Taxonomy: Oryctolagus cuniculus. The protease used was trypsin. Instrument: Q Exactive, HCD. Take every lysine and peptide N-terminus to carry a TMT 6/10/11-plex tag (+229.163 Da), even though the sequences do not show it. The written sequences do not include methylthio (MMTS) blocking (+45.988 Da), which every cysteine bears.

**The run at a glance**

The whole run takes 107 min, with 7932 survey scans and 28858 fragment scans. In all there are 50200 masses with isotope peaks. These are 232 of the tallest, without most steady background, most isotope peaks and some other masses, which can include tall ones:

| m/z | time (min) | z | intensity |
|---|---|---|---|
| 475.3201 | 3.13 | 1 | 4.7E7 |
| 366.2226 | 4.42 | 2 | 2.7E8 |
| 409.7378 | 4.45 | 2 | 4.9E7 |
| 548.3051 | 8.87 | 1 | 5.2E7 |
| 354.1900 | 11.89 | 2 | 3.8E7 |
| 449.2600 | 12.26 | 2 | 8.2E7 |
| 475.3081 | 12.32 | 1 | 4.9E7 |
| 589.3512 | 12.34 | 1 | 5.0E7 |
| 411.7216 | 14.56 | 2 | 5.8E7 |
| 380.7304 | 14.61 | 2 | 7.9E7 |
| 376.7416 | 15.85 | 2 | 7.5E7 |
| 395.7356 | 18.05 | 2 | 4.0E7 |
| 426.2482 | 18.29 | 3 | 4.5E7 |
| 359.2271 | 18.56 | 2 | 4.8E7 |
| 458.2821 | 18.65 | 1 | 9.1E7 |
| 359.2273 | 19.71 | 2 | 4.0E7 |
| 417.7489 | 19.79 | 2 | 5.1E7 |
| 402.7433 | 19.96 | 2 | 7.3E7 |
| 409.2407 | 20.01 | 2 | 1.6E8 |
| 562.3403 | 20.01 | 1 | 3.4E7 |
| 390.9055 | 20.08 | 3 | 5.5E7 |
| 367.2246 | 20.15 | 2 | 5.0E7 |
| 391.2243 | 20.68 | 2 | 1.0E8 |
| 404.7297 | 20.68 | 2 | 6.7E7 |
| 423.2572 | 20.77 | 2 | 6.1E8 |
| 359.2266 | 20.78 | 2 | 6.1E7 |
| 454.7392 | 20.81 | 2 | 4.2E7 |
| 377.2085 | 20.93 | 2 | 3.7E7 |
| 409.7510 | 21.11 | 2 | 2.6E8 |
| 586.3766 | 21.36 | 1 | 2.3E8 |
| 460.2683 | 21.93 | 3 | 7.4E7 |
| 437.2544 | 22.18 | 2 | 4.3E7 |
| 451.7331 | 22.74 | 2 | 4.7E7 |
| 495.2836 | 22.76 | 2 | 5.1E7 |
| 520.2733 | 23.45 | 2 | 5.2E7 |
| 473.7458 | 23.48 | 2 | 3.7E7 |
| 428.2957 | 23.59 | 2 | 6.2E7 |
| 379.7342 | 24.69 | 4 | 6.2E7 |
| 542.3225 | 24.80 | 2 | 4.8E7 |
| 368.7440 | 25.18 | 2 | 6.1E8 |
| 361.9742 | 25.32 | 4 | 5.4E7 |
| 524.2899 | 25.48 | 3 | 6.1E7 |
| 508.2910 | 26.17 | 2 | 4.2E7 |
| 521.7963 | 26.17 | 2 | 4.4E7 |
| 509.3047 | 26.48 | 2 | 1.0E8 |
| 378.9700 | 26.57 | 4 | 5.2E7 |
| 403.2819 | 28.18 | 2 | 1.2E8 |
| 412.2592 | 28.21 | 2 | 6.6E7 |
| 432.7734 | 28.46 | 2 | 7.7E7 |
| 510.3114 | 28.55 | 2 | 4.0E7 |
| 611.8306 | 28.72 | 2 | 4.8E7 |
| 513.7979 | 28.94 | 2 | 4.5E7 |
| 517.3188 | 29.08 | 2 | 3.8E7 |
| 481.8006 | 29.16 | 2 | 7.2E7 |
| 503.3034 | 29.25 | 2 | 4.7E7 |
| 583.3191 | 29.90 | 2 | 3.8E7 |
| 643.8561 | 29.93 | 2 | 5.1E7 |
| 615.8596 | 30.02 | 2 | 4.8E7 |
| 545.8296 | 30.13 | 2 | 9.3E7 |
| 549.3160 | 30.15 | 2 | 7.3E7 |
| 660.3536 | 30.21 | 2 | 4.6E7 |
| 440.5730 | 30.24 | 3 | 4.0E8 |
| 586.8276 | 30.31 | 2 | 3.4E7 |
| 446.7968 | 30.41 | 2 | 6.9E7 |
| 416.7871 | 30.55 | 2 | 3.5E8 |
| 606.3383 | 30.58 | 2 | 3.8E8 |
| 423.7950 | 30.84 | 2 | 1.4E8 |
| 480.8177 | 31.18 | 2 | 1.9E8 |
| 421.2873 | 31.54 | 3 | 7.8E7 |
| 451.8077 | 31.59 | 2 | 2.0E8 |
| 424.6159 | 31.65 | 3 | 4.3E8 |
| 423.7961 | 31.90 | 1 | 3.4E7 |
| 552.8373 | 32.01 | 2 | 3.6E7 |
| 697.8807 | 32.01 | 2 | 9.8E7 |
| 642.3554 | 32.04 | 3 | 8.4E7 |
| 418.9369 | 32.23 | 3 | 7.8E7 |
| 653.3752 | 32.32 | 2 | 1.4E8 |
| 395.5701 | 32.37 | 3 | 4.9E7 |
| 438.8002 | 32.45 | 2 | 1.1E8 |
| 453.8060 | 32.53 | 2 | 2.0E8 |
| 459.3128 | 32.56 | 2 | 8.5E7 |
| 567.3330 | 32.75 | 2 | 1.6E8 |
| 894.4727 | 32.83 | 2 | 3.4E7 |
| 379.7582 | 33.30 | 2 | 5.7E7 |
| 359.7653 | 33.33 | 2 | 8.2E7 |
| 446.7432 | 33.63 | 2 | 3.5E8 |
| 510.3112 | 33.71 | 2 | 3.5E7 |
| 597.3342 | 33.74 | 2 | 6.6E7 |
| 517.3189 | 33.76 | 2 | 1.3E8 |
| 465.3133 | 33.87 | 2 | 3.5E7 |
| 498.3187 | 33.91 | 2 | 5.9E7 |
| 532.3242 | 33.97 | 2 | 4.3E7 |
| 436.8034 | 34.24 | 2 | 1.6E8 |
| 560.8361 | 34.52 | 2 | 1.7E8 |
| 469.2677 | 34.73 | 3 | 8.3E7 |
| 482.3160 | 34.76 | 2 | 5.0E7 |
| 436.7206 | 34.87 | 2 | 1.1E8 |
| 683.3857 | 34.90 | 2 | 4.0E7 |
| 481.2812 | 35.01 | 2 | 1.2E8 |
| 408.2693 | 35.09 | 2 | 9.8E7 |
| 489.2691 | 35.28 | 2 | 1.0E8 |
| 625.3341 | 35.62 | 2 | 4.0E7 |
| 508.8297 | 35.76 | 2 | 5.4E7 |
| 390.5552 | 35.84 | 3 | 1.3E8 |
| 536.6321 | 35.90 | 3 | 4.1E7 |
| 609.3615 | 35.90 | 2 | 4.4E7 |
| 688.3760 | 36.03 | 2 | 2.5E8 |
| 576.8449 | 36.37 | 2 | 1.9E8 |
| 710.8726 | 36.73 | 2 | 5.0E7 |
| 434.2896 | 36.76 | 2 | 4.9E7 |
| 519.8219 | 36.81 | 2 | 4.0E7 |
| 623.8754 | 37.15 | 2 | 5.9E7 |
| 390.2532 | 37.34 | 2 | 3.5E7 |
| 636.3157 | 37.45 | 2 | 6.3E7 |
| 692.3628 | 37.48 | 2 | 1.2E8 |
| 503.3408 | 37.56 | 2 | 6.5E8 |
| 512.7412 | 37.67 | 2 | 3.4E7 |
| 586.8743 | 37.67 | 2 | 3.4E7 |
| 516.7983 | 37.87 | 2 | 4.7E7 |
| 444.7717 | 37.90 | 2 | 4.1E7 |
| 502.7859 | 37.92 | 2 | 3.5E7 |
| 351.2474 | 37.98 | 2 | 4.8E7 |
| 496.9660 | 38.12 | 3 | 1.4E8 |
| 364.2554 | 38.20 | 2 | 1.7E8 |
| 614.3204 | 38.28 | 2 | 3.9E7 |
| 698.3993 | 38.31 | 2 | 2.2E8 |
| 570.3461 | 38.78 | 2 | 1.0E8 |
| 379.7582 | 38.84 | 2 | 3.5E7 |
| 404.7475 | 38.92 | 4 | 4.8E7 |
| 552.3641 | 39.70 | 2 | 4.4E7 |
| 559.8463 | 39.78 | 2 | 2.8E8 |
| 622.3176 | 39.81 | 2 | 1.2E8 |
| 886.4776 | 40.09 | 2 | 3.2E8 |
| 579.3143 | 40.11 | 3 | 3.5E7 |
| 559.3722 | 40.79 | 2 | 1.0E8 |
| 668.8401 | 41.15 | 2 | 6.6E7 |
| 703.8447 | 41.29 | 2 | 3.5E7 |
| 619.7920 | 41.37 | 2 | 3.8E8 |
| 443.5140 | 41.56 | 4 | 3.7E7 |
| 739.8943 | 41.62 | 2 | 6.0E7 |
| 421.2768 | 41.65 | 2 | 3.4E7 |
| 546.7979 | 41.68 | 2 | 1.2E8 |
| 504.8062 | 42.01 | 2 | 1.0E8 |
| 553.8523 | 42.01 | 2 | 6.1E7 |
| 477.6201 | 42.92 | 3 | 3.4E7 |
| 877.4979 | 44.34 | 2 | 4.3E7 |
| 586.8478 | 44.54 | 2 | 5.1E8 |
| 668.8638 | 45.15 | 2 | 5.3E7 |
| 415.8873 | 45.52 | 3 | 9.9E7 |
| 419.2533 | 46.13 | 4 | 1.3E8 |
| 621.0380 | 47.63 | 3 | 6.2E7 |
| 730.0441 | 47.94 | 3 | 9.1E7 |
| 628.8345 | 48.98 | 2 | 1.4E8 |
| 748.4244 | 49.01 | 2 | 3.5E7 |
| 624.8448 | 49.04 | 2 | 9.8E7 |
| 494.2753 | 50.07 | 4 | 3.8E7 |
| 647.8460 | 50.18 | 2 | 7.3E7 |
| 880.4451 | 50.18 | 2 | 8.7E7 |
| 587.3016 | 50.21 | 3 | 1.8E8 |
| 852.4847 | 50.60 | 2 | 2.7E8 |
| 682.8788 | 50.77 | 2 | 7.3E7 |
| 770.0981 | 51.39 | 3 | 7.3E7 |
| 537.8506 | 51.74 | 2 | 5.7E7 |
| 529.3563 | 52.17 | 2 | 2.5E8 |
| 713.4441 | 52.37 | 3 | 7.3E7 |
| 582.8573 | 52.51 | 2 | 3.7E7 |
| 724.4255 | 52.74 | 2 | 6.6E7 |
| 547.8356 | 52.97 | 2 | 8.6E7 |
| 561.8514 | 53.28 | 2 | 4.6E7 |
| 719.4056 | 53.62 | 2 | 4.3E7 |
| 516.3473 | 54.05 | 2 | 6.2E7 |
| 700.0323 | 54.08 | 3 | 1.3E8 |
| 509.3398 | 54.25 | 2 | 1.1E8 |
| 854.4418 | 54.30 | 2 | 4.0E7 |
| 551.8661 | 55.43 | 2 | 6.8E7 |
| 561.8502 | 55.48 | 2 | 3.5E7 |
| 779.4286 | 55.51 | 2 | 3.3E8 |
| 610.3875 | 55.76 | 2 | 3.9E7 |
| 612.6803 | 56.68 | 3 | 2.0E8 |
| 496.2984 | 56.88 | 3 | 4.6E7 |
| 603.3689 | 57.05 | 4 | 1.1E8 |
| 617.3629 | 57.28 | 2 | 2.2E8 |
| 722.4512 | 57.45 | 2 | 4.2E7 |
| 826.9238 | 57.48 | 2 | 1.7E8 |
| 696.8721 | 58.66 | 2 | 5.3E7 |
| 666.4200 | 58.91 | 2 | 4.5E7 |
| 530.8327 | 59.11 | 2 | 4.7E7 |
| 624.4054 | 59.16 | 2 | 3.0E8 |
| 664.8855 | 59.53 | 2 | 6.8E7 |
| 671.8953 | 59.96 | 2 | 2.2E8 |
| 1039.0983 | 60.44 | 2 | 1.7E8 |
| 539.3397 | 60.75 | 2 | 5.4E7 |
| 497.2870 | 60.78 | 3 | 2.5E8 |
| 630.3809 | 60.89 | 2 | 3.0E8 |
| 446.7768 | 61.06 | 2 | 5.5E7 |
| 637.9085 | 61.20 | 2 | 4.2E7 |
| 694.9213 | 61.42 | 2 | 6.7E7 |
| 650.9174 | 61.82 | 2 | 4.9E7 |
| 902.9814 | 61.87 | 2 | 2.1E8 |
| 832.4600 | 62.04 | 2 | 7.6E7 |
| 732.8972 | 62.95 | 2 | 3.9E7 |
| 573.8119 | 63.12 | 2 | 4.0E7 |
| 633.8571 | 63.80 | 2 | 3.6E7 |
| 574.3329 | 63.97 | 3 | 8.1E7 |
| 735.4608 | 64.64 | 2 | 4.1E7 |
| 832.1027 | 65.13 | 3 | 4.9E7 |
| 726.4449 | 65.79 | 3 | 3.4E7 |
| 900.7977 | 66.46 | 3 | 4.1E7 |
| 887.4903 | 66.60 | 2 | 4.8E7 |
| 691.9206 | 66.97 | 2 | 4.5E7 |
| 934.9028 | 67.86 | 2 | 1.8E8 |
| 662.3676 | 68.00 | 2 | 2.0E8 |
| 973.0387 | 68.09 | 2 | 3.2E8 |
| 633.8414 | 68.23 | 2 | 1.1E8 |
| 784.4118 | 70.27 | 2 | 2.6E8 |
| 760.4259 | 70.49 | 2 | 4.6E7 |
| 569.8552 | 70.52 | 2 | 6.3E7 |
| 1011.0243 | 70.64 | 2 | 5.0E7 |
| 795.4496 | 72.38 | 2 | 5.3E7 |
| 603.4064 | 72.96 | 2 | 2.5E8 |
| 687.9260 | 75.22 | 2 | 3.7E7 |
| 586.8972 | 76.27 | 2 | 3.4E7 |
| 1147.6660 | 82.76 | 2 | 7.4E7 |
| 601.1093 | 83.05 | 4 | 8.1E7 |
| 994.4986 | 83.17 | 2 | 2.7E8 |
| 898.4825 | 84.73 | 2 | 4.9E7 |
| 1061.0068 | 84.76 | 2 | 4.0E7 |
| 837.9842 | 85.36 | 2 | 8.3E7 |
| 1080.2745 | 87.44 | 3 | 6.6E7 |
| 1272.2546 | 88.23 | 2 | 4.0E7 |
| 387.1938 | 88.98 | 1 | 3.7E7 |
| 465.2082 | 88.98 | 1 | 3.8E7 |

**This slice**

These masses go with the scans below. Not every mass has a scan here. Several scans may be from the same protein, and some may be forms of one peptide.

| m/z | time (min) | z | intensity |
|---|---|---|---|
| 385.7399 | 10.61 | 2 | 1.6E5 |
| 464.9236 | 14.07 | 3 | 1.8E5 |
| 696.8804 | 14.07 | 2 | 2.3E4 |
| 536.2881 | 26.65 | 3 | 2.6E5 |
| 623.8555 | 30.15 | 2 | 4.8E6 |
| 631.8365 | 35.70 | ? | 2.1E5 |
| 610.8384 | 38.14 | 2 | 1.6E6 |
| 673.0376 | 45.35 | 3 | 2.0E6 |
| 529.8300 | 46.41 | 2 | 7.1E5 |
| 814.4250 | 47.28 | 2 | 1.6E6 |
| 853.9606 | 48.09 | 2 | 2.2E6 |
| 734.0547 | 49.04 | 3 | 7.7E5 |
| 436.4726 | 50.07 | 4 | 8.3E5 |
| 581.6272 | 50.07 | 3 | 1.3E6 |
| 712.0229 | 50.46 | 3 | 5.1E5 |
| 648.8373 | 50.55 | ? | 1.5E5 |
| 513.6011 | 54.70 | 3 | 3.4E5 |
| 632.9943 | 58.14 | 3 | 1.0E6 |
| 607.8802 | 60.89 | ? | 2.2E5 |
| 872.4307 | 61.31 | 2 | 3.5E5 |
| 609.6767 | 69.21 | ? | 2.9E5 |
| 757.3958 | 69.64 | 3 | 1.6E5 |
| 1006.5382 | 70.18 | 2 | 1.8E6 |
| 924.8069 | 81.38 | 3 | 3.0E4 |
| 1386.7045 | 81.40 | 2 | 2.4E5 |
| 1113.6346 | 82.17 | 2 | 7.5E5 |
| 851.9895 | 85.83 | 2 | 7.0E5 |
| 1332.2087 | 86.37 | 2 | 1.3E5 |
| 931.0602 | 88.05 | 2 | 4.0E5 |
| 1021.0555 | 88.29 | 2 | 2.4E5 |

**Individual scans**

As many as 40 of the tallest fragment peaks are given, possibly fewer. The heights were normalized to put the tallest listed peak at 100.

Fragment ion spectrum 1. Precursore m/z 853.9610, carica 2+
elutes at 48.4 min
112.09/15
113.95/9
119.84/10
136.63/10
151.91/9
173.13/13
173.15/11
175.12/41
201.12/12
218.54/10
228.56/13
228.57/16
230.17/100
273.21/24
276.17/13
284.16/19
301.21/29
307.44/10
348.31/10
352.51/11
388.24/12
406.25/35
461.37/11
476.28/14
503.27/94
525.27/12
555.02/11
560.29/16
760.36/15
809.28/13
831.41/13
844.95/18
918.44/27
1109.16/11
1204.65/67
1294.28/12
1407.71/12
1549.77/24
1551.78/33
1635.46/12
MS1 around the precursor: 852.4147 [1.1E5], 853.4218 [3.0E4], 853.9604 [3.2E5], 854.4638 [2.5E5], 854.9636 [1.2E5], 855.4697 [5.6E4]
Rank 1: ASN[Deamidated]GAEASITVTVTR (confident)
From: Basement membrane-specific heparan sulfate proteoglycan core protein (HSPG2, G1TN89)
What each peak is: 112.09 is Imm-R-17; 173.13 is int. SI-28; 175.12 is y1; 201.12 is int. SI; 230.17 is intact tag; 273.21 is a1; 276.17 is y2; 301.21 is b1; 388.24 is b2; 476.28 is y4; 503.27 is b3; 560.29 is b4; 760.36 is b6; 831.41 is b7; 844.95 is parent-18(2+); 918.44 is b8; 1204.65 is y12

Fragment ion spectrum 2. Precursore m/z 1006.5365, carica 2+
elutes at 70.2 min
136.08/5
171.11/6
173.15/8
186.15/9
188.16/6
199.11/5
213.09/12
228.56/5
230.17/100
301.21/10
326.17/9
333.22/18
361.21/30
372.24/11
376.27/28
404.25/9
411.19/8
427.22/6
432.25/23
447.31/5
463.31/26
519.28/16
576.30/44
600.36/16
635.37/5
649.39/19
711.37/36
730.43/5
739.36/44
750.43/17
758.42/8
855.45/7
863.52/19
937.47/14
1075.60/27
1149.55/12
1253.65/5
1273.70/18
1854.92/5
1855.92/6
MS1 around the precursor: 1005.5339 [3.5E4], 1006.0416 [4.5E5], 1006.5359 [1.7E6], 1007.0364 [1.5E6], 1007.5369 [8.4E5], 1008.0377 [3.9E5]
Rank 1: MASGYPTPDITWSK (confident)
From: Basement membrane-specific heparan sulfate proteoglycan core protein (HSPG2, G1TN89)
What each peak is: 136.08 is Imm-Y; 171.11 is int. PT-28; 199.11 is int. PT; 213.09 is int. PD; 230.17 is intact tag; 326.17 is int. PDI; 333.22 is a1; 361.21 is b1; 376.27 is y1; 404.25 is a2; 411.19 is int. PTPD; 427.22 is int. TPDI; 432.25 is b2; 463.31 is y2; 519.28 is b3; 576.30 is b4; 649.39 is y3; 711.37 is a5; 739.36 is b5; 750.43 is y4; 863.52 is y5; 937.47 is b7; 1075.60 is y7; 1149.55 is b9; 1273.70 is y9

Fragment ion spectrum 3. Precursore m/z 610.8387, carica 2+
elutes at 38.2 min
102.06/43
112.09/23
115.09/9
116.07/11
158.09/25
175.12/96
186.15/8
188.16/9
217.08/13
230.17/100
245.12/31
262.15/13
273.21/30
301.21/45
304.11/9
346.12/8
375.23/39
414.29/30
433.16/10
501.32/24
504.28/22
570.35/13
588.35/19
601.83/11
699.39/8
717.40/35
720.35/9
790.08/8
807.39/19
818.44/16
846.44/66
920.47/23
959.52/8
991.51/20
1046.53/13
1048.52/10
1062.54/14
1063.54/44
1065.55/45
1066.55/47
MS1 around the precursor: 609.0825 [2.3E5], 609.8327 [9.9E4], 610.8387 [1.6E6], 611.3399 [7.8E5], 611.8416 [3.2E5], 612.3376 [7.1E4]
Rank 1: ALSSEELSR (confident)
From: Eukaryotic translation initiation factor 4 gamma 1 (EIF4G1, A0A5F9CH69)
What each peak is: 102.06 is Imm-E; 112.09 is Imm-R-17; 158.09 is y1-17; 175.12 is y1; 217.08 is int. SE; 230.17 is intact tag; 245.12 is y2-17; 262.15 is y2; 273.21 is a1; 301.21 is b1; 304.11 is int. SSE; 346.12 is int. SEE; 375.23 is y3; 414.29 is b2; 433.16 is int. SSEE; 501.32 is b3; 504.28 is y4; 570.35 is b4-18; 588.35 is b4; 601.83 is parent-18(2+); 699.39 is b5-18; 717.40 is b5; 720.35 is y6; 807.39 is y7; 818.44 is a6; 846.44 is b6; 920.47 is y8; 959.52 is b7

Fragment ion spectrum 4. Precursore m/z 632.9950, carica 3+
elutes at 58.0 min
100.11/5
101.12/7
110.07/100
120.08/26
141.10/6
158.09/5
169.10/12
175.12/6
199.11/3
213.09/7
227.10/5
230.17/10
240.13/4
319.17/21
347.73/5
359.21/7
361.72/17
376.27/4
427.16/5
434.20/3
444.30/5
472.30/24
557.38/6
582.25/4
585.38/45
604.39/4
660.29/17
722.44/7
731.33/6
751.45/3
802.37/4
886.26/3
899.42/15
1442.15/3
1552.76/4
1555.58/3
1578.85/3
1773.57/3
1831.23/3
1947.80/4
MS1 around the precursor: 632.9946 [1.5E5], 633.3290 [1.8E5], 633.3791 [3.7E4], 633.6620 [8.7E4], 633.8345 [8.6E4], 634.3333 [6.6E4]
Rank 1: ELLHFEPAAPEDSGR (confident)
From: Basement membrane-specific heparan sulfate proteoglycan core protein (HSPG2, G1TN89)
What each peak is: 110.07 is Imm-H; 120.08 is Imm-F; 141.10 is int. PA-28; 158.09 is y1-17; 169.10 is int. PA; 175.12 is y1; 199.11 is int. EP-28; 227.10 is int. EP; 230.17 is intact tag; 240.13 is int. PAA; 319.17 is y3; 359.21 is b1; 361.72 is b4(2+); 434.20 is y4; 444.30 is a2; 472.30 is b2; 557.38 is a3; 585.38 is b3; 660.29 is y6; 722.44 is b4; 731.33 is y7; 802.37 is y8; 899.42 is y9

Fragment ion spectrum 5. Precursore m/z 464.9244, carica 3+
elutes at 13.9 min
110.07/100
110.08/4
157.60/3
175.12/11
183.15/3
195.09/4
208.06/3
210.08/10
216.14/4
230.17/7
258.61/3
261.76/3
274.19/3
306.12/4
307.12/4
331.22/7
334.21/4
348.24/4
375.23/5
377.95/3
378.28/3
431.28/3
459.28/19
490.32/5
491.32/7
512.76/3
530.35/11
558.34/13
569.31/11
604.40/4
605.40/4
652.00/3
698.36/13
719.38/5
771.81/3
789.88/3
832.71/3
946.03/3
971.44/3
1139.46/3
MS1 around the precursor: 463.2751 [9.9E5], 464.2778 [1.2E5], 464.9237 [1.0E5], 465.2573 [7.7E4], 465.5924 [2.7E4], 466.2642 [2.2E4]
Rank 1: TQVHEGHTVR (confident)
From: Basement membrane-specific heparan sulfate proteoglycan core protein (HSPG2, G1TN89)
What each peak is: 110.07 is Imm-H; 175.12 is y1; 195.09 is int. GH; 230.17 is intact tag; 274.19 is y2; 331.22 is b1; 375.23 is y3; 431.28 is a2; 459.28 is b2; 530.35 is a3; 558.34 is b3; 569.31 is y5; 698.36 is y6

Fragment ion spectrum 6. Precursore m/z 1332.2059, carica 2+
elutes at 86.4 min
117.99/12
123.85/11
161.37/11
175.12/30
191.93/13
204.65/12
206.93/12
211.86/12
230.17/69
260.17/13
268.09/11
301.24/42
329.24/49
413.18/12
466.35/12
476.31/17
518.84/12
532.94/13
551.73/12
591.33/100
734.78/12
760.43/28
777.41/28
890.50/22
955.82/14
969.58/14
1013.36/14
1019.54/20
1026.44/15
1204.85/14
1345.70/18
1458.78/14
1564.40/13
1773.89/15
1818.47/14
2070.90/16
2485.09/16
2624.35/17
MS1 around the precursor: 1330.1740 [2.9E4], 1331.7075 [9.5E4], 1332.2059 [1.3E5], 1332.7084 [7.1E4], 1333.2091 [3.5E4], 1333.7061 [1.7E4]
Rank 1: VFDWIEANLSEQQIASNTLVR isolated at M+1 (possible); VFDWIEAN[Deamidated]LSEQQIASNTLVR (possible)
The extra dalton could be deamidation or an isotope peak.
From: Eukaryotic translation initiation factor 4 gamma 1 (EIF4G1, A0A5F9CH69)
What each peak is (top candidate): 175.12 is y1; 230.17 is intact tag; 301.24 is a1; 329.24 is b1; 476.31 is b2; 591.33 is b3; 760.43 is y7; 777.41 is b4; 890.50 is b5; 1019.54 is b6; 1345.70 is y12; 1458.78 is y13

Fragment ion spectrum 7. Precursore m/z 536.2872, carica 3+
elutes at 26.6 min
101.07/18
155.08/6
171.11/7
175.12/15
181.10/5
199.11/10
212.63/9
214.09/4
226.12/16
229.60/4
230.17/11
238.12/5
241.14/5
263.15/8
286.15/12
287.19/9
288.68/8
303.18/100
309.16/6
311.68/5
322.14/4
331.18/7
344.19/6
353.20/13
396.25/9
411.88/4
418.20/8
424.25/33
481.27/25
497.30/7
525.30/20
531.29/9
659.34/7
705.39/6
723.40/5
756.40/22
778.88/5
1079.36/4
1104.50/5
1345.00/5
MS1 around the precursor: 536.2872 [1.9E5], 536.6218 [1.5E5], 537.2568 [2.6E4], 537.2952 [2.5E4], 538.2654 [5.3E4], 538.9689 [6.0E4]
Rank 1: GHTPTQPGALN[Deamidated]QR (confident)
From: Basement membrane-specific heparan sulfate proteoglycan core protein (HSPG2, G1TN89)
What each peak is: 101.07 is Imm-Q; 155.08 is int. PG; 171.11 is int. TP-28; 175.12 is y1; 181.10 is int. TP-18; 199.11 is int. TP; 212.63 is b2(2+); 226.12 is int. QP; 230.17 is intact tag; 263.15 is b3(2+); 286.15 is y2-17; 287.19 is b1; 303.18 is y2; 311.68 is b4(2+); 353.20 is b5-18(2+); 396.25 is a2; 418.20 is y3; 424.25 is b2; 497.30 is a3; 525.30 is b3; 531.29 is y4; 659.34 is y6; 705.39 is b5-18; 723.40 is b5; 756.40 is y7

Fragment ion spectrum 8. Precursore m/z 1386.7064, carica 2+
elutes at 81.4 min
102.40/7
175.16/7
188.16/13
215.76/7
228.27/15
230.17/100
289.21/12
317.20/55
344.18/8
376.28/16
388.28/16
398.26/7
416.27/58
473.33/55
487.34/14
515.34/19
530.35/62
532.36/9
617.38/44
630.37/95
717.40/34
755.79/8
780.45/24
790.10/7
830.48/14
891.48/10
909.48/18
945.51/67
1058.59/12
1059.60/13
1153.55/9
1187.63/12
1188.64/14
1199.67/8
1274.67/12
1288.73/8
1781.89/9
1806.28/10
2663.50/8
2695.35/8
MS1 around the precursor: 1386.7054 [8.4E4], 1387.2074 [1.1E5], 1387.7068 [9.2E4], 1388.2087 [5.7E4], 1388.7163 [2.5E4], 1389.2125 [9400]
Rank 1: SVVDSLDIESMTIEDEYSGPK (confident)
From: Serine/threonine-protein phosphatase (PPP5C, G1TMD8)
What each peak is: 230.17 is intact tag; 289.21 is a1; 317.20 is b1; 344.18 is int. TIE; 376.28 is y1; 388.28 is a2; 398.26 is b2-18; 416.27 is b2; 473.33 is y2; 487.34 is a3; 515.34 is b3; 530.35 is y3; 617.38 is y4; 630.37 is b4; 717.40 is b5; 780.45 is y5; 830.48 is b6; 891.48 is y6-18; 909.48 is y6; 945.51 is b7; 1058.59 is b8; 1059.60 is b8 iso1; 1153.55 is y8; 1187.63 is b9; 1188.64 is b9 iso1; 1274.67 is b10

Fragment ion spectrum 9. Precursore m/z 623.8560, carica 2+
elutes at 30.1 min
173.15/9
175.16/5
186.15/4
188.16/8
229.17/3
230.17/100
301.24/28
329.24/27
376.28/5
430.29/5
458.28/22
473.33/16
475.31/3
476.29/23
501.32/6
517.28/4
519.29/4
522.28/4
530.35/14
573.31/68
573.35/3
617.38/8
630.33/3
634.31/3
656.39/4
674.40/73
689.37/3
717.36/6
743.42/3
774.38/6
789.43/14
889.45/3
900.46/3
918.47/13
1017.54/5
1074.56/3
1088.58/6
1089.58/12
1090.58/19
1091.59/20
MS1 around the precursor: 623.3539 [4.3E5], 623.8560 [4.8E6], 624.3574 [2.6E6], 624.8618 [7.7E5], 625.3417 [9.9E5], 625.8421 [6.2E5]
Rank 1: VEN[Deamidated]GSGPK (confident)
From: Basement membrane-specific heparan sulfate proteoglycan core protein (HSPG2, G1TN89)
What each peak is: 230.17 is intact tag; 301.24 is a1; 329.24 is b1; 376.28 is y1; 430.29 is a2; 458.28 is b2; 473.33 is y2; 530.35 is y3; 573.31 is b3; 617.38 is y4; 630.33 is b4; 656.39 is y5-18; 674.40 is y5; 689.37 is a5; 717.36 is b5; 774.38 is b6; 789.43 is y6; 900.46 is y7-18; 918.47 is y7

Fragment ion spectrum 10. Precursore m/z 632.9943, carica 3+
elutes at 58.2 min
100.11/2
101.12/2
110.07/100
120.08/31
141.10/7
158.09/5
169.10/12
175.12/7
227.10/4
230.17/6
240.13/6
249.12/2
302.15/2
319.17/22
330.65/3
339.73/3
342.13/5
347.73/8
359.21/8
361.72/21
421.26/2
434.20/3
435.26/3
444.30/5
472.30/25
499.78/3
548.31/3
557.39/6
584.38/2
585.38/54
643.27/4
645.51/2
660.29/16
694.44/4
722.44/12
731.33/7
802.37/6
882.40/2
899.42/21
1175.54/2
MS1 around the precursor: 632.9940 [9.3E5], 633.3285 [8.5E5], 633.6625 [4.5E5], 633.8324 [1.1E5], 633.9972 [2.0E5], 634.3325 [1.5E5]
The same precursor as scan 4 and at about the same time. Recurring here: scan 4's b4(2+), y1, y3, y4, y6, y7, y8 and y9.
Rank 1: ELLHFEPAAPEDSGR (confident)
From: Basement membrane-specific heparan sulfate proteoglycan core protein (HSPG2, G1TN89)
What each peak is: 110.07 is Imm-H; 120.08 is Imm-F; 141.10 is int. PA-28; 158.09 is y1-17; 169.10 is int. PA; 175.12 is y1; 227.10 is int. EP; 230.17 is intact tag; 240.13 is int. PAA; 302.15 is y3-17; 319.17 is y3; 330.65 is y6(2+); 342.13 is int. PED; 359.21 is b1; 361.72 is b4(2+); 434.20 is y4; 435.26 is b5(2+); 444.30 is a2; 472.30 is b2; 499.78 is b6(2+); 548.31 is b7(2+); 557.39 is a3; 585.38 is b3; 643.27 is y6-17; 660.29 is y6; 694.44 is a4; 722.44 is b4; 731.33 is y7; 802.37 is y8; 882.40 is y9-17; 899.42 is y9; 1175.54 is y11

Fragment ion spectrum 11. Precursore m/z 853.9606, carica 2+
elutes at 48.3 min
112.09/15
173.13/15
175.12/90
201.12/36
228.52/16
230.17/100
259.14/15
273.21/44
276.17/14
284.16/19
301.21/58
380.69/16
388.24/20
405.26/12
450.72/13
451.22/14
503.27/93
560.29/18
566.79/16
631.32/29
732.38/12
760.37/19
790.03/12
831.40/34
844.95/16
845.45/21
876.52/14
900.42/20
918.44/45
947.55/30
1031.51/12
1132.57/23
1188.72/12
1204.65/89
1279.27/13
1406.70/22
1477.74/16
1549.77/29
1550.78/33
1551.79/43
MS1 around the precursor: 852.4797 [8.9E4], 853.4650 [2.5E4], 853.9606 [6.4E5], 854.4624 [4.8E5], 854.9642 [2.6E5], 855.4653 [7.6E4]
The same precursor as scan 1 and at about the same time. The peaks in common include that scan's b3, b4, b6, b7, b8, y1, y2 and y12.
Rank 1: ASN[Deamidated]GAEASITVTVTR (confident)
From: Basement membrane-specific heparan sulfate proteoglycan core protein (HSPG2, G1TN89)
What each peak is: 112.09 is Imm-R-17; 173.13 is int. SI-28; 175.12 is y1; 201.12 is int. SI; 230.17 is intact tag; 259.14 is y2-17; 273.21 is a1; 276.17 is y2; 301.21 is b1; 388.24 is b2; 503.27 is b3; 560.29 is b4; 631.32 is b5; 760.37 is b6; 831.40 is b7; 844.95 is parent-18(2+); 845.45 is parent-18(2+) iso1; 876.52 is y8; 900.42 is b8-18; 918.44 is b8; 947.55 is y9; 1031.51 is b9; 1132.57 is b10; 1204.65 is y12; 1406.70 is y14

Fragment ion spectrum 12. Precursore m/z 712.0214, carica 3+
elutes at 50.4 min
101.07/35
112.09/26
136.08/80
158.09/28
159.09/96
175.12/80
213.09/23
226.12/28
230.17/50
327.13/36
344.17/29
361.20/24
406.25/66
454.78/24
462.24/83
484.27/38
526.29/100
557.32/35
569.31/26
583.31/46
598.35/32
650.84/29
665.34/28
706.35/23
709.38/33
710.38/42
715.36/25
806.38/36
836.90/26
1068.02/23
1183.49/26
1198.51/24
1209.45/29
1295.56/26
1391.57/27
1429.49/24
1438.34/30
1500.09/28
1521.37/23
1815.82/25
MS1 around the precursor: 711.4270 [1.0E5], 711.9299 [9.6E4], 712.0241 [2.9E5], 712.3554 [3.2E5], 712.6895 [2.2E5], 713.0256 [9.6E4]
Rank 1: DRPQLPDNYTQDTWR (confident)
From: Cullin-4A (CUL4A, G1SXJ6)
What each peak is: 101.07 is Imm-Q; 112.09 is Imm-R-17; 136.08 is Imm-Y; 158.09 is y1-17; 159.09 is Imm-W; 175.12 is y1; 213.09 is int. PD; 226.12 is int. PQ; 230.17 is intact tag; 327.13 is int. PDN; 344.17 is y2-17; 361.20 is y2; 462.24 is y3; 484.27 is b2-17; 526.29 is b7(2+); 583.31 is b8(2+); 598.35 is b3; 706.35 is parent-17(3+); 709.38 is b4-17; 715.36 is b10(2+); 806.38 is y6; 836.90 is b12(2+); 1198.51 is y9; 1295.56 is y10

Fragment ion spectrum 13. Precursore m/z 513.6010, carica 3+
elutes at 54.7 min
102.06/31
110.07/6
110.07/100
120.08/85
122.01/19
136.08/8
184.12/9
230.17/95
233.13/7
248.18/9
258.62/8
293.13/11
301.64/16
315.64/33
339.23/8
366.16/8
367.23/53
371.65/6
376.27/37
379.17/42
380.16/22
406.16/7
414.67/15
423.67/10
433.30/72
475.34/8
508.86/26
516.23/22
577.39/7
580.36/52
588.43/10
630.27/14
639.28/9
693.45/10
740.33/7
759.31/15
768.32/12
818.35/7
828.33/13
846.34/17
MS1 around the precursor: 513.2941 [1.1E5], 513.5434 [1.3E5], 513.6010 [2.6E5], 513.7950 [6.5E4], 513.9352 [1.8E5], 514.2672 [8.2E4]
Rank 1: HCNESLFGK (confident)
From: Four and a half LIM domains 2 (FHL2, G1SU66)
What each peak is: 102.06 is Imm-E; 110.07 is Imm-H; 120.08 is Imm-F; 184.12 is b1(2+); 230.17 is intact tag; 258.62 is b2(2+); 315.64 is b3(2+); 339.23 is a1; 367.23 is b1; 371.65 is b4-17(2+); 376.27 is y1; 380.16 is b4(2+); 414.67 is b5-18(2+); 423.67 is b5(2+); 433.30 is y2; 516.23 is b2; 580.36 is y3; 630.27 is b3; 693.45 is y4; 759.31 is b4; 818.35 is a5; 828.33 is b5-18; 846.34 is b5

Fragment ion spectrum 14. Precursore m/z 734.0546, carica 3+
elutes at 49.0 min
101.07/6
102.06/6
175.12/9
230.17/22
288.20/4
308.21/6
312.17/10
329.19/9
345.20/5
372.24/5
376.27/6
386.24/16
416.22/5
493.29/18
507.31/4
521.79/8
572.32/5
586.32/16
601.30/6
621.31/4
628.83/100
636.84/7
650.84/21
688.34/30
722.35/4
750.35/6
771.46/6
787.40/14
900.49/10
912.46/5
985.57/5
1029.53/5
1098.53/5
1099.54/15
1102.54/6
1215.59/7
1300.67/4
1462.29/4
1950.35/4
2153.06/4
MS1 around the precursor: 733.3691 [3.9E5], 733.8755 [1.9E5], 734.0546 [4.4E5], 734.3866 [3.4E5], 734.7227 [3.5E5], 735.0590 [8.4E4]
Rank 1: RGSIQVDGEELVSGQSPGR (confident)
From: Basement membrane-specific heparan sulfate proteoglycan core protein (HSPG2, G1TN89)
What each peak is: 101.07 is Imm-Q; 102.06 is Imm-E; 175.12 is y1; 230.17 is intact tag; 312.17 is y3-17; 329.19 is y3; 386.24 is b5(2+); 416.22 is y4; 493.29 is b7(2+); 521.79 is b8(2+); 586.32 is b9(2+); 601.30 is y6; 650.84 is b10(2+); 688.34 is y7; 771.46 is b5; 787.40 is y8; 900.49 is y9; 985.57 is b7; 1029.53 is y10; 1215.59 is y12; 1300.67 is b10

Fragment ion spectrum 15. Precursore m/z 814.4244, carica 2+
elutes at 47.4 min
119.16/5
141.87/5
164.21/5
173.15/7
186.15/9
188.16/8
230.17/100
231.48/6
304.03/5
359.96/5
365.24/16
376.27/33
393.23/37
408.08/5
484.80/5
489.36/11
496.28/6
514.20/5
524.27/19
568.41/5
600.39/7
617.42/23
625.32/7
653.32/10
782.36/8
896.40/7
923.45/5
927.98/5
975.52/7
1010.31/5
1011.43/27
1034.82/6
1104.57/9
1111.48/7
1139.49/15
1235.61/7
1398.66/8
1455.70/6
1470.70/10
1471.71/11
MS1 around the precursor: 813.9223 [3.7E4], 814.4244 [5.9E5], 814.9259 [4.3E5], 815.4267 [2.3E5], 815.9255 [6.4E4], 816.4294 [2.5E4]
Rank 1: YMEENDQLK (confident)
From: B-cell receptor-associated protein (BCAP31, G1TER3)
What each peak is: 230.17 is intact tag; 365.24 is a1; 376.27 is y1; 393.23 is b1; 489.36 is y2; 496.28 is a2; 524.27 is b2; 600.39 is y3-17; 617.42 is y3; 625.32 is a3; 653.32 is b3; 782.36 is b4; 896.40 is b5; 975.52 is y6; 1011.43 is b6; 1104.57 is y7; 1139.49 is b7; 1235.61 is y8

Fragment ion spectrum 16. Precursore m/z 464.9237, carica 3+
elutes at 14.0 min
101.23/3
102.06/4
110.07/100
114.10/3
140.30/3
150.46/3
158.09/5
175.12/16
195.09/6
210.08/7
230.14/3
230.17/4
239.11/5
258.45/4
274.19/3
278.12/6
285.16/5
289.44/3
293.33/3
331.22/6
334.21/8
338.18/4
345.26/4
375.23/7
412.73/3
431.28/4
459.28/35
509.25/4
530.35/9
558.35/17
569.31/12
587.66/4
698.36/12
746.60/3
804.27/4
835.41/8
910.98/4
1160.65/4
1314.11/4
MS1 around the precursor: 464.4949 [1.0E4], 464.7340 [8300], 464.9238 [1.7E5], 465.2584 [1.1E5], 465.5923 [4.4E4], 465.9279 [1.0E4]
The same precursor as scan 5 and at about the same time. Shared peaks include scan 5's b1, b2, b3, y1, y2, y3, y5 and y6.
Rank 1: TQVHEGHTVR (confident)
From: Basement membrane-specific heparan sulfate proteoglycan core protein (HSPG2, G1TN89)
What each peak is: 102.06 is Imm-E; 110.07 is Imm-H; 158.09 is y1-17; 175.12 is y1; 195.09 is int. GH; 230.17 is intact tag; 239.11 is int. HT; 274.19 is y2; 285.16 is y5(2+); 331.22 is b1; 338.18 is int. HTV; 375.23 is y3; 412.73 is b5(2+); 431.28 is a2; 459.28 is b2; 530.35 is a3; 558.35 is b3; 569.31 is y5; 698.36 is y6; 835.41 is y7

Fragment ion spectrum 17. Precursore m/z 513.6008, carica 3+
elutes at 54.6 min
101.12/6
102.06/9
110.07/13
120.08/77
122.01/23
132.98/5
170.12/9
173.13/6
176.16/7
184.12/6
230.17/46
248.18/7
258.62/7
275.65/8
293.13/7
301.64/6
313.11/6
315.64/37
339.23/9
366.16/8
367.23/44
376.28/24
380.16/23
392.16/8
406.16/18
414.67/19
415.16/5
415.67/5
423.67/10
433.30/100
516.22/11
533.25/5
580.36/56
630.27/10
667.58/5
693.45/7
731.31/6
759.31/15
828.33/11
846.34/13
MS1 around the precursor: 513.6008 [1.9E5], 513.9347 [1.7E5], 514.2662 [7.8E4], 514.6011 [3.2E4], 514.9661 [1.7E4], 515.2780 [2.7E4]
Same precursor as scan 13 and at about the same time. The peaks in common include scan 13's b4, b4(2+), b5, b5(2+), y1, y2, y3 and y4.
Rank 1: HCNESLFGK (confident)
From: Four and a half LIM domains 2 (FHL2, G1SU66)
What each peak is: 102.06 is Imm-E; 110.07 is Imm-H; 120.08 is Imm-F; 184.12 is b1(2+); 230.17 is intact tag; 258.62 is b2(2+); 315.64 is b3(2+); 339.23 is a1; 367.23 is b1; 376.28 is y1; 380.16 is b4(2+); 414.67 is b5-18(2+); 415.16 is b5-17(2+); 423.67 is b5(2+); 433.30 is y2; 516.22 is b2; 580.36 is y3; 630.27 is b3; 693.45 is y4; 759.31 is b4; 828.33 is b5-18; 846.34 is b5

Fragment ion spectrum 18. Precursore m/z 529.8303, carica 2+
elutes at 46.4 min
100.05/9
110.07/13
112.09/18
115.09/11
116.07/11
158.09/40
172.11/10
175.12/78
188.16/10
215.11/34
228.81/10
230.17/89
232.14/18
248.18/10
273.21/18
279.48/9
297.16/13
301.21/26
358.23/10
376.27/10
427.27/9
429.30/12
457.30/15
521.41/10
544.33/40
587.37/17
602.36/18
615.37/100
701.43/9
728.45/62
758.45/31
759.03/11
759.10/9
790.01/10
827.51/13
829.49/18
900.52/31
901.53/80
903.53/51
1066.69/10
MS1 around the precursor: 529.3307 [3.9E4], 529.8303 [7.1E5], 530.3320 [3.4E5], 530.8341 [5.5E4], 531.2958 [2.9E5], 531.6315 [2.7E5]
Rank 1: AGVSALVGR (confident)
From: Cullin-4A (CUL4A, G1SXJ6)
What each peak is: 112.09 is Imm-R-17; 158.09 is y1-17; 175.12 is y1; 215.11 is y2-17; 230.17 is intact tag; 232.14 is y2; 273.21 is a1; 301.21 is b1; 358.23 is b2; 427.27 is y4-17; 429.30 is a3; 457.30 is b3; 544.33 is b4; 587.37 is a5; 602.36 is y6; 615.37 is b5; 701.43 is y7; 728.45 is b6; 758.45 is y8; 827.51 is b7

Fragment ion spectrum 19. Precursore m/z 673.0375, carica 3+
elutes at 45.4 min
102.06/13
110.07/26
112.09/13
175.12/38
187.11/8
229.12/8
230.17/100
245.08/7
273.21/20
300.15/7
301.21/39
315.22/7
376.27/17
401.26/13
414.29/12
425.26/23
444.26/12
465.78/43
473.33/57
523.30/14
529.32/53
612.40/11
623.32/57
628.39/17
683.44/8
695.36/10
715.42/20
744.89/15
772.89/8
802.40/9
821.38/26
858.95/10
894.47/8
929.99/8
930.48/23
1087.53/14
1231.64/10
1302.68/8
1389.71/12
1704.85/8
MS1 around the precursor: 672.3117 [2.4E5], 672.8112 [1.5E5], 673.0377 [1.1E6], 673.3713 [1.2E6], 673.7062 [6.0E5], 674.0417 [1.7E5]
Rank 1: ALDVSAGEDETARPK (confident)
From: Acylamino-acid-releasing enzyme (APEH, P25154)
What each peak is: 102.06 is Imm-E; 112.09 is Imm-R-17; 187.11 is int. VS; 229.12 is int. LD; 230.17 is intact tag; 245.08 is int. ED; 273.21 is a1; 301.21 is b1; 315.22 is y3(2+); 376.27 is y1; 401.26 is y5(2+); 414.29 is b2; 465.78 is y6(2+); 473.33 is y2; 523.30 is y7(2+); 529.32 is b3; 612.40 is y3-17; 628.39 is b4; 683.44 is y4-17; 695.36 is y11(2+); 715.42 is b5; 744.89 is y12(2+); 772.89 is b13(2+); 802.40 is y13(2+); 858.95 is y14(2+); 1231.64 is y9; 1302.68 is y10; 1389.71 is y11

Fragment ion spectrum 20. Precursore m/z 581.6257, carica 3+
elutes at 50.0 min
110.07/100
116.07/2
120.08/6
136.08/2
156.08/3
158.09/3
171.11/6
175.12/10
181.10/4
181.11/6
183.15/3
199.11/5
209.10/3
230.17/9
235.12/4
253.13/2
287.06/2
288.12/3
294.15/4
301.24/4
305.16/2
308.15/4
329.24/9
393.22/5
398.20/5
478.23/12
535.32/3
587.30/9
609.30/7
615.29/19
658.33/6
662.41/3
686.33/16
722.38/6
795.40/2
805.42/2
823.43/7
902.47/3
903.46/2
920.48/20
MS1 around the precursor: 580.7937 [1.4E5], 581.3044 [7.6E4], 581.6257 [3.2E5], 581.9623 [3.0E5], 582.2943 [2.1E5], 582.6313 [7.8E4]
Rank 1: VCHAHPTLSEAFR (confident)
From: Dihydrolipoyl dehydrogenase (G1T7V5)
What each peak is: 110.07 is Imm-H; 120.08 is Imm-F; 158.09 is y1-17; 171.11 is int. PT-28; 175.12 is y1; 181.10 is int. PT-18; 181.11 is int. HA-28; 199.11 is int. PT; 209.10 is int. HA; 230.17 is intact tag; 235.12 is int. HP; 287.06 is int. CH; 288.12 is int. SEA; 301.24 is a1; 305.16 is y2-17; 308.15 is b3(2+); 329.24 is b1; 393.22 is y3; 478.23 is b2; 587.30 is a3; 609.30 is y5; 615.29 is b3; 658.33 is a4; 686.33 is b4; 722.38 is y6; 805.42 is y7-18; 823.43 is y7; 902.47 is y8-18; 903.46 is y8-17; 920.48 is y8

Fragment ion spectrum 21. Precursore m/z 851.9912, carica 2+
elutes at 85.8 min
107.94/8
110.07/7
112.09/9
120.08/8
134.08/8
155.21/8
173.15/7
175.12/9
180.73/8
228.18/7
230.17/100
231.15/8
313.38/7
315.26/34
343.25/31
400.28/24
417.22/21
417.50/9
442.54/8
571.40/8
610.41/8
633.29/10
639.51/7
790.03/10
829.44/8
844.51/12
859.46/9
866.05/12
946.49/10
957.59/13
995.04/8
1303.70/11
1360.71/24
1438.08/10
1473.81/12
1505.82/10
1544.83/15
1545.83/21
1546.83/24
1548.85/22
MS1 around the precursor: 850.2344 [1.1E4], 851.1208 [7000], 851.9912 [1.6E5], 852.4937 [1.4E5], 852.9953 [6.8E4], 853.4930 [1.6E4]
Rank 1: LGPLFSLLSENQR (confident)
From: 26S proteasome non-ATPase regulatory subunit 5 (PSMD5, G1SPD2)
What each peak is: 112.09 is Imm-R-17; 120.08 is Imm-F; 175.12 is y1; 230.17 is intact tag; 315.26 is a1; 343.25 is b1; 400.28 is b2; 417.22 is y3; 610.41 is b4; 633.29 is y5; 844.51 is b6; 859.46 is y7; 946.49 is y8; 957.59 is b7; 1303.70 is y11; 1360.71 is y12

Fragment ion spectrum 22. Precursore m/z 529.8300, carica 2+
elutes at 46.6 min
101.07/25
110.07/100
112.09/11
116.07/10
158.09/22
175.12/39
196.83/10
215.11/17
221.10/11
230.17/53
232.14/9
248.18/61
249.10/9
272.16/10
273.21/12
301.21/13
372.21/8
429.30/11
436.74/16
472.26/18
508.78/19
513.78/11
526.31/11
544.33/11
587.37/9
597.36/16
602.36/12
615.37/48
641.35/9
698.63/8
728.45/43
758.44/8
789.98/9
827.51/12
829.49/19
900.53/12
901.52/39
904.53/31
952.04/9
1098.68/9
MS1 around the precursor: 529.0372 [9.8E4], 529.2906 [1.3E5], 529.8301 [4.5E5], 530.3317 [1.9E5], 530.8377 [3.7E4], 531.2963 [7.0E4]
Same precursor as scan 18 and at about the same time. Recurring here: that scan's b4, b5, b6, b7, y1, y2, y6 and y8.
Rank 1: AGVSALVGR (confident)
From: Cullin-4A (CUL4A, G1SXJ6)
What each peak is: 112.09 is Imm-R-17; 158.09 is y1-17; 175.12 is y1; 215.11 is y2-17; 230.17 is intact tag; 232.14 is y2; 272.16 is int. SAL; 273.21 is a1; 301.21 is b1; 429.30 is a3; 526.31 is b4-18; 544.33 is b4; 587.37 is a5; 597.36 is b5-18; 602.36 is y6; 615.37 is b5; 728.45 is b6; 758.44 is y8; 827.51 is b7

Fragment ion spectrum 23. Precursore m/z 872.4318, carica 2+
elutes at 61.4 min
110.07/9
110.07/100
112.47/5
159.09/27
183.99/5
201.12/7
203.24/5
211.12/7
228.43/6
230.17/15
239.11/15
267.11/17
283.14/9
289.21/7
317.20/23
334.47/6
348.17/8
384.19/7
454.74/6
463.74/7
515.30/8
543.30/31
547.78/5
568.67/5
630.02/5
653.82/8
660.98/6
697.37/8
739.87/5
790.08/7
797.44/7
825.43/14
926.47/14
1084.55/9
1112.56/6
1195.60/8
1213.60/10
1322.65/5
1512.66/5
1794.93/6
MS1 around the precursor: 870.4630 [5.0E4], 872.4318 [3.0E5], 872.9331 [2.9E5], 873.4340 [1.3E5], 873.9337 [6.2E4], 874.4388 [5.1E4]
Rank 1: SPEPGQTWTHEVF (confident)
From: PDZ domain-containing protein (A0A5F9DP01)
What each peak is: 110.07 is Imm-H; 159.09 is Imm-W; 211.12 is int. TH-28; 230.17 is intact tag; 239.11 is int. TH; 267.11 is int. HE; 283.14 is int. PGQ; 289.21 is a1; 317.20 is b1; 384.19 is int. PGQT; 515.30 is a3; 543.30 is b3; 697.37 is b5; 797.44 is a6; 825.43 is b6; 926.47 is b7; 1112.56 is b8; 1195.60 is b9-18; 1213.60 is b9

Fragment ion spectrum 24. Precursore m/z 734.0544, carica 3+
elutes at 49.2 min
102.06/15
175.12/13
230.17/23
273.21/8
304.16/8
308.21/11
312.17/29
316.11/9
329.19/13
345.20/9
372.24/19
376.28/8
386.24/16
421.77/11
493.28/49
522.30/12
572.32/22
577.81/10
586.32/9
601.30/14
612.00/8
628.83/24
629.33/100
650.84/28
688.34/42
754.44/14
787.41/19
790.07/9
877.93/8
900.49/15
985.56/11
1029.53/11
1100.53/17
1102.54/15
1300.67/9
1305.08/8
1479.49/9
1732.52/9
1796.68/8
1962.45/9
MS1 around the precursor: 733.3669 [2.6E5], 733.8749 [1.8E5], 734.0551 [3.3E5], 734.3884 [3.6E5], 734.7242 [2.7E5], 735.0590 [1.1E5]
The same precursor as scan 14 and at about the same time. Recurring here: that scan's b10(2+), y1, y3, y6, y7, y8, y9 and y10.
Rank 1: RGSIQVDGEELVSGQSPGR (confident)
From: Basement membrane-specific heparan sulfate proteoglycan core protein (HSPG2, G1TN89)
What each peak is: 102.06 is Imm-E; 175.12 is y1; 230.17 is intact tag; 312.17 is y3-17; 316.11 is int. GEE; 329.19 is y3; 386.24 is b5(2+); 493.28 is b7(2+); 586.32 is b9(2+); 601.30 is y6; 650.84 is b10(2+); 688.34 is y7; 754.44 is b5-17; 787.41 is y8; 900.49 is y9; 985.56 is b7; 1029.53 is y10; 1300.67 is b10

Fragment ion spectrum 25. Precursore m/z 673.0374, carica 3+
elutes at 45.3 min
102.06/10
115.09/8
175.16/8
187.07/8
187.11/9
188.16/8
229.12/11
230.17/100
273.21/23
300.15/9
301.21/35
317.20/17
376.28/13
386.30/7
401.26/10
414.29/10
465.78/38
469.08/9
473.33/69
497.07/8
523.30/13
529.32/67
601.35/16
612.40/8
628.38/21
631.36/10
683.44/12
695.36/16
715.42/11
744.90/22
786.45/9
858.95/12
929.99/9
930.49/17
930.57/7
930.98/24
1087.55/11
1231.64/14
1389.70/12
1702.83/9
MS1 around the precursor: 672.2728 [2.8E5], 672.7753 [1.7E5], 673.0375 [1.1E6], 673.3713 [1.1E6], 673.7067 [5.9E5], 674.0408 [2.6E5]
The same precursor as scan 19 and at about the same time. Shared peaks include that scan's y2, y5(2+), y6(2+), y7(2+), y9, y11(2+), y12(2+) and y14(2+).
Rank 1: ALDVSAGEDETARPK (confident)
From: Acylamino-acid-releasing enzyme (APEH, P25154)
What each peak is: 102.06 is Imm-E; 187.07 is int. GE; 187.11 is int. VS; 229.12 is int. LD; 230.17 is intact tag; 273.21 is a1; 301.21 is b1; 376.28 is y1; 386.30 is a2; 401.26 is y5(2+); 414.29 is b2; 465.78 is y6(2+); 473.33 is y2; 523.30 is y7(2+); 529.32 is b3; 612.40 is y3-17; 628.38 is b4; 683.44 is y4-17; 695.36 is y11(2+); 715.42 is b5; 744.90 is y12(2+); 786.45 is b6; 858.95 is y14(2+); 1087.55 is b9; 1231.64 is y9

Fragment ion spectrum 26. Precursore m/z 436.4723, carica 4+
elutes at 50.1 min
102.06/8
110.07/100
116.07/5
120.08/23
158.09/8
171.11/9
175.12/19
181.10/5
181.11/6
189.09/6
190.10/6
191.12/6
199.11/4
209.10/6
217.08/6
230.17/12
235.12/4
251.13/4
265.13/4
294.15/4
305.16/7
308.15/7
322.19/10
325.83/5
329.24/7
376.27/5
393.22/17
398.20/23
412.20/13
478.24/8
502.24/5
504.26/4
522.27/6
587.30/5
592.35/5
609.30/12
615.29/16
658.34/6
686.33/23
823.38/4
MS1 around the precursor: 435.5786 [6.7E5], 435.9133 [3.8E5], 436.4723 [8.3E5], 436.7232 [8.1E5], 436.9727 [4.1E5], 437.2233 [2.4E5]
The same neutral mass as scan 20, at another charge and at about the same time. Shared peaks include that scan's b1, b2, b3, b3(2+), b4, y1, y3 and y5.
Rank 1: VCHAHPTLSEAFR (confident)
From: Dihydrolipoyl dehydrogenase (G1T7V5)
What each peak is: 102.06 is Imm-E; 110.07 is Imm-H; 120.08 is Imm-F; 158.09 is y1-17; 171.11 is int. PT-28; 175.12 is y1; 181.10 is int. PT-18; 181.11 is int. HA-28; 189.09 is int. SE-28; 199.11 is int. PT; 209.10 is int. HA; 217.08 is int. SE; 230.17 is intact tag; 235.12 is int. HP; 305.16 is y2-17; 308.15 is b3(2+); 322.19 is y2; 329.24 is b1; 393.22 is y3; 412.20 is b5(2+); 478.24 is b2; 502.24 is b7-18(2+); 504.26 is y4-18; 522.27 is y4; 587.30 is a3; 609.30 is y5; 615.29 is b3; 658.34 is a4; 686.33 is b4; 823.38 is b5

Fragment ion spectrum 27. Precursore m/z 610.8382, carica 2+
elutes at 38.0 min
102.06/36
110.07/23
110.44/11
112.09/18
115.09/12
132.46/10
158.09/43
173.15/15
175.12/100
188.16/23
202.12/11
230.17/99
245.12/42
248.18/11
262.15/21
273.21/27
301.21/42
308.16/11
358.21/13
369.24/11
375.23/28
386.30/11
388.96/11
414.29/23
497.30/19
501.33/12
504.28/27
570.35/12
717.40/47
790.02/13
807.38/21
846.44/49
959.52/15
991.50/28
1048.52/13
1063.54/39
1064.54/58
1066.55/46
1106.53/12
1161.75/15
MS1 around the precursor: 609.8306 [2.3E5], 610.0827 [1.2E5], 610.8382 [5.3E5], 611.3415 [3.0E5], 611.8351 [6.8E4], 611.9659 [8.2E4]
The same precursor as scan 3 and at about the same time. The peaks in common include scan 3's b5, b6, b7, y1, y2, y3, y4 and y7.
Rank 1: ALSSEELSR (confident)
From: Eukaryotic translation initiation factor 4 gamma 1 (EIF4G1, A0A5F9CH69)
What each peak is: 102.06 is Imm-E; 112.09 is Imm-R-17; 158.09 is y1-17; 175.12 is y1; 230.17 is intact tag; 245.12 is y2-17; 262.15 is y2; 273.21 is a1; 301.21 is b1; 358.21 is y3-17; 375.23 is y3; 386.30 is a2; 414.29 is b2; 501.33 is b3; 504.28 is y4; 570.35 is b4-18; 717.40 is b5; 807.38 is y7; 846.44 is b6; 959.52 is b7

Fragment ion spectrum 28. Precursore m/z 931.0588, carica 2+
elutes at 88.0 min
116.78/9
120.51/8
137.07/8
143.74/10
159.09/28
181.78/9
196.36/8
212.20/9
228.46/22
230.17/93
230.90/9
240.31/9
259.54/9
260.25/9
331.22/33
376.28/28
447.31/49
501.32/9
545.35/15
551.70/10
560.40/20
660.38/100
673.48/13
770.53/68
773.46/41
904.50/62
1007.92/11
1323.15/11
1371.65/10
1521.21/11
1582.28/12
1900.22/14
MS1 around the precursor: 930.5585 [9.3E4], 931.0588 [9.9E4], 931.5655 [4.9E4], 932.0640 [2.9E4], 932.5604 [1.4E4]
Rank 1: TLTDIMWPLIAK isolated at M+1 (confident)
From: Bifunctional coenzyme A synthase (COASY, G1T8Y0)
What each peak is: 159.09 is Imm-W; 230.17 is intact tag; 331.22 is b1; 376.28 is y1; 447.31 is y2; 545.35 is b3; 560.40 is y3; 660.38 is b4; 673.48 is y4; 770.53 is y5; 773.46 is b5; 904.50 is b6

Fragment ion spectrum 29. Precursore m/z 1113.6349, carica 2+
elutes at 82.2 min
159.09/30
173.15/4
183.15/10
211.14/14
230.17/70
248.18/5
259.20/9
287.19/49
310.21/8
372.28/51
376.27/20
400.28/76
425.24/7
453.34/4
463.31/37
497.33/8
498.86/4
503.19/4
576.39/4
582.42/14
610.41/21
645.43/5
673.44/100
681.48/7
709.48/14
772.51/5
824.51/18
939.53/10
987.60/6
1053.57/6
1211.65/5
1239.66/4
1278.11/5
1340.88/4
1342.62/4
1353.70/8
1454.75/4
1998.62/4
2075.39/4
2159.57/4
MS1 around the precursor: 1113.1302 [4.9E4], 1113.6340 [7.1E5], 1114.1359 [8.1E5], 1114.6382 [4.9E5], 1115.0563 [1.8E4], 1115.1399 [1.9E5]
Rank 1: GLPLVDDGGWNTVPISK (confident)
From: Eukaryotic translation initiation factor 4 gamma 1 (EIF4G1, A0A5F9CH69)
What each peak is: 159.09 is Imm-W; 183.15 is int. LP-28; 211.14 is int. LP; 230.17 is intact tag; 259.20 is a1; 287.19 is b1; 310.21 is int. PLV; 372.28 is a2; 376.27 is y1; 400.28 is b2; 425.24 is int. PLVD; 463.31 is y2; 497.33 is b3; 576.39 is y3; 582.42 is a4; 610.41 is b4; 673.44 is y4; 681.48 is a5; 709.48 is b5; 772.51 is y5; 824.51 is b6; 939.53 is b7; 987.60 is y7; 1053.57 is b9; 1239.66 is b10; 1353.70 is b11; 1454.75 is b12

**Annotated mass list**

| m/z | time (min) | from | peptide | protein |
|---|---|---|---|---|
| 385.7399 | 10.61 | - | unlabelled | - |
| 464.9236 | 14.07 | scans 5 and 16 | TQVHEGHTVR | HSPG2 |
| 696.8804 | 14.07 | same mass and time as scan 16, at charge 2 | TQVHEGHTVR | HSPG2 |
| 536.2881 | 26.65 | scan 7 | GHTPTQPGALN[Deamidated]QR | HSPG2 |
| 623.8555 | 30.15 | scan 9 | VEN[Deamidated]GSGPK | HSPG2 |
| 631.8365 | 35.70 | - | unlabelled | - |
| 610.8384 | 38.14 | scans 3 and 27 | ALSSEELSR | EIF4G1 |
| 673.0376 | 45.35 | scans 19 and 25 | ALDVSAGEDETARPK | APEH |
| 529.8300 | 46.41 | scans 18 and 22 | AGVSALVGR | CUL4A |
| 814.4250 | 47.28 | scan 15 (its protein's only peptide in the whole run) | YMEENDQLK | BCAP31 (rests on one peptide) |
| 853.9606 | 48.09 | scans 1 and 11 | ASN[Deamidated]GAEASITVTVTR | HSPG2 |
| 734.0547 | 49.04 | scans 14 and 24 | RGSIQVDGEELVSGQSPGR | HSPG2 |
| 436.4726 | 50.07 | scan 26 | VCHAHPTLSEAFR | Dihydrolipoyl dehydrogenase (G1T7V5) |
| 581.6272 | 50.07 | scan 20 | VCHAHPTLSEAFR | Dihydrolipoyl dehydrogenase (G1T7V5) |
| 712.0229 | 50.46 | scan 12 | DRPQLPDNYTQDTWR | CUL4A |
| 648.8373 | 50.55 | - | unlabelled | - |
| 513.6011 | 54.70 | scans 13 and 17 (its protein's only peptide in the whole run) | HCNESLFGK | FHL2 (rests on one peptide) |
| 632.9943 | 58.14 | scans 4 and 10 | ELLHFEPAAPEDSGR | HSPG2 |
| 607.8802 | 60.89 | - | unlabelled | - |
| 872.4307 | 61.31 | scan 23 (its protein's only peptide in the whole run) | SPEPGQTWTHEVF | PDZ domain-containing protein (A0A5F9DP01) (rests on one peptide) |
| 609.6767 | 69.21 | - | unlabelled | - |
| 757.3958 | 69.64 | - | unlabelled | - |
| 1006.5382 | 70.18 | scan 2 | MASGYPTPDITWSK | HSPG2 |
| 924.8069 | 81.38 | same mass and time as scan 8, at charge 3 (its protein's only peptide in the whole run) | SVVDSLDIESMTIEDEYSGPK | PPP5C (rests on one peptide) |
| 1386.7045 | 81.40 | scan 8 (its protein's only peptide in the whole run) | SVVDSLDIESMTIEDEYSGPK | PPP5C (rests on one peptide) |
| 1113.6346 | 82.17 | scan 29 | GLPLVDDGGWNTVPISK | EIF4G1 |
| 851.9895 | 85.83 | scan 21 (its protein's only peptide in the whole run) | LGPLFSLLSENQR | PSMD5 (rests on one peptide) |
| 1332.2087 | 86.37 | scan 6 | VFDWIEANLSEQQIASNTLVR isolated at M+1 (uncertain) | EIF4G1 |
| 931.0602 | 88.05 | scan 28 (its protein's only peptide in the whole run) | TLTDIMWPLIAK isolated at M+1 | COASY (rests on one peptide) |
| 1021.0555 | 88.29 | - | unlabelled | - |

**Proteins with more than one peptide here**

- Scans 1, 2, 4, 5, 7, 9, 10, 11, 14, 16 and 24: 7 peptides of Basement membrane-specific heparan sulfate proteoglycan core protein (HSPG2, G1TN89). These scans cover residues 641-653, 1945-1954, 2100-2107, 2293-2307, 3185-3199, 3415-3428 and 4120-4138 of its 4207 residues.
- Scans 3, 6, 27 and 29: 3 peptides of Eukaryotic translation initiation factor 4 gamma 1 (EIF4G1, A0A5F9CH69). These scans cover residues 1051-1067, 1445-1453 and 1468-1488 of its 1608 residues.
- Scans 12, 18 and 22: 2 peptides of Cullin-4A (CUL4A, G1SXJ6). These scans cover residues 9-17 and 50-64 of its 759 residues.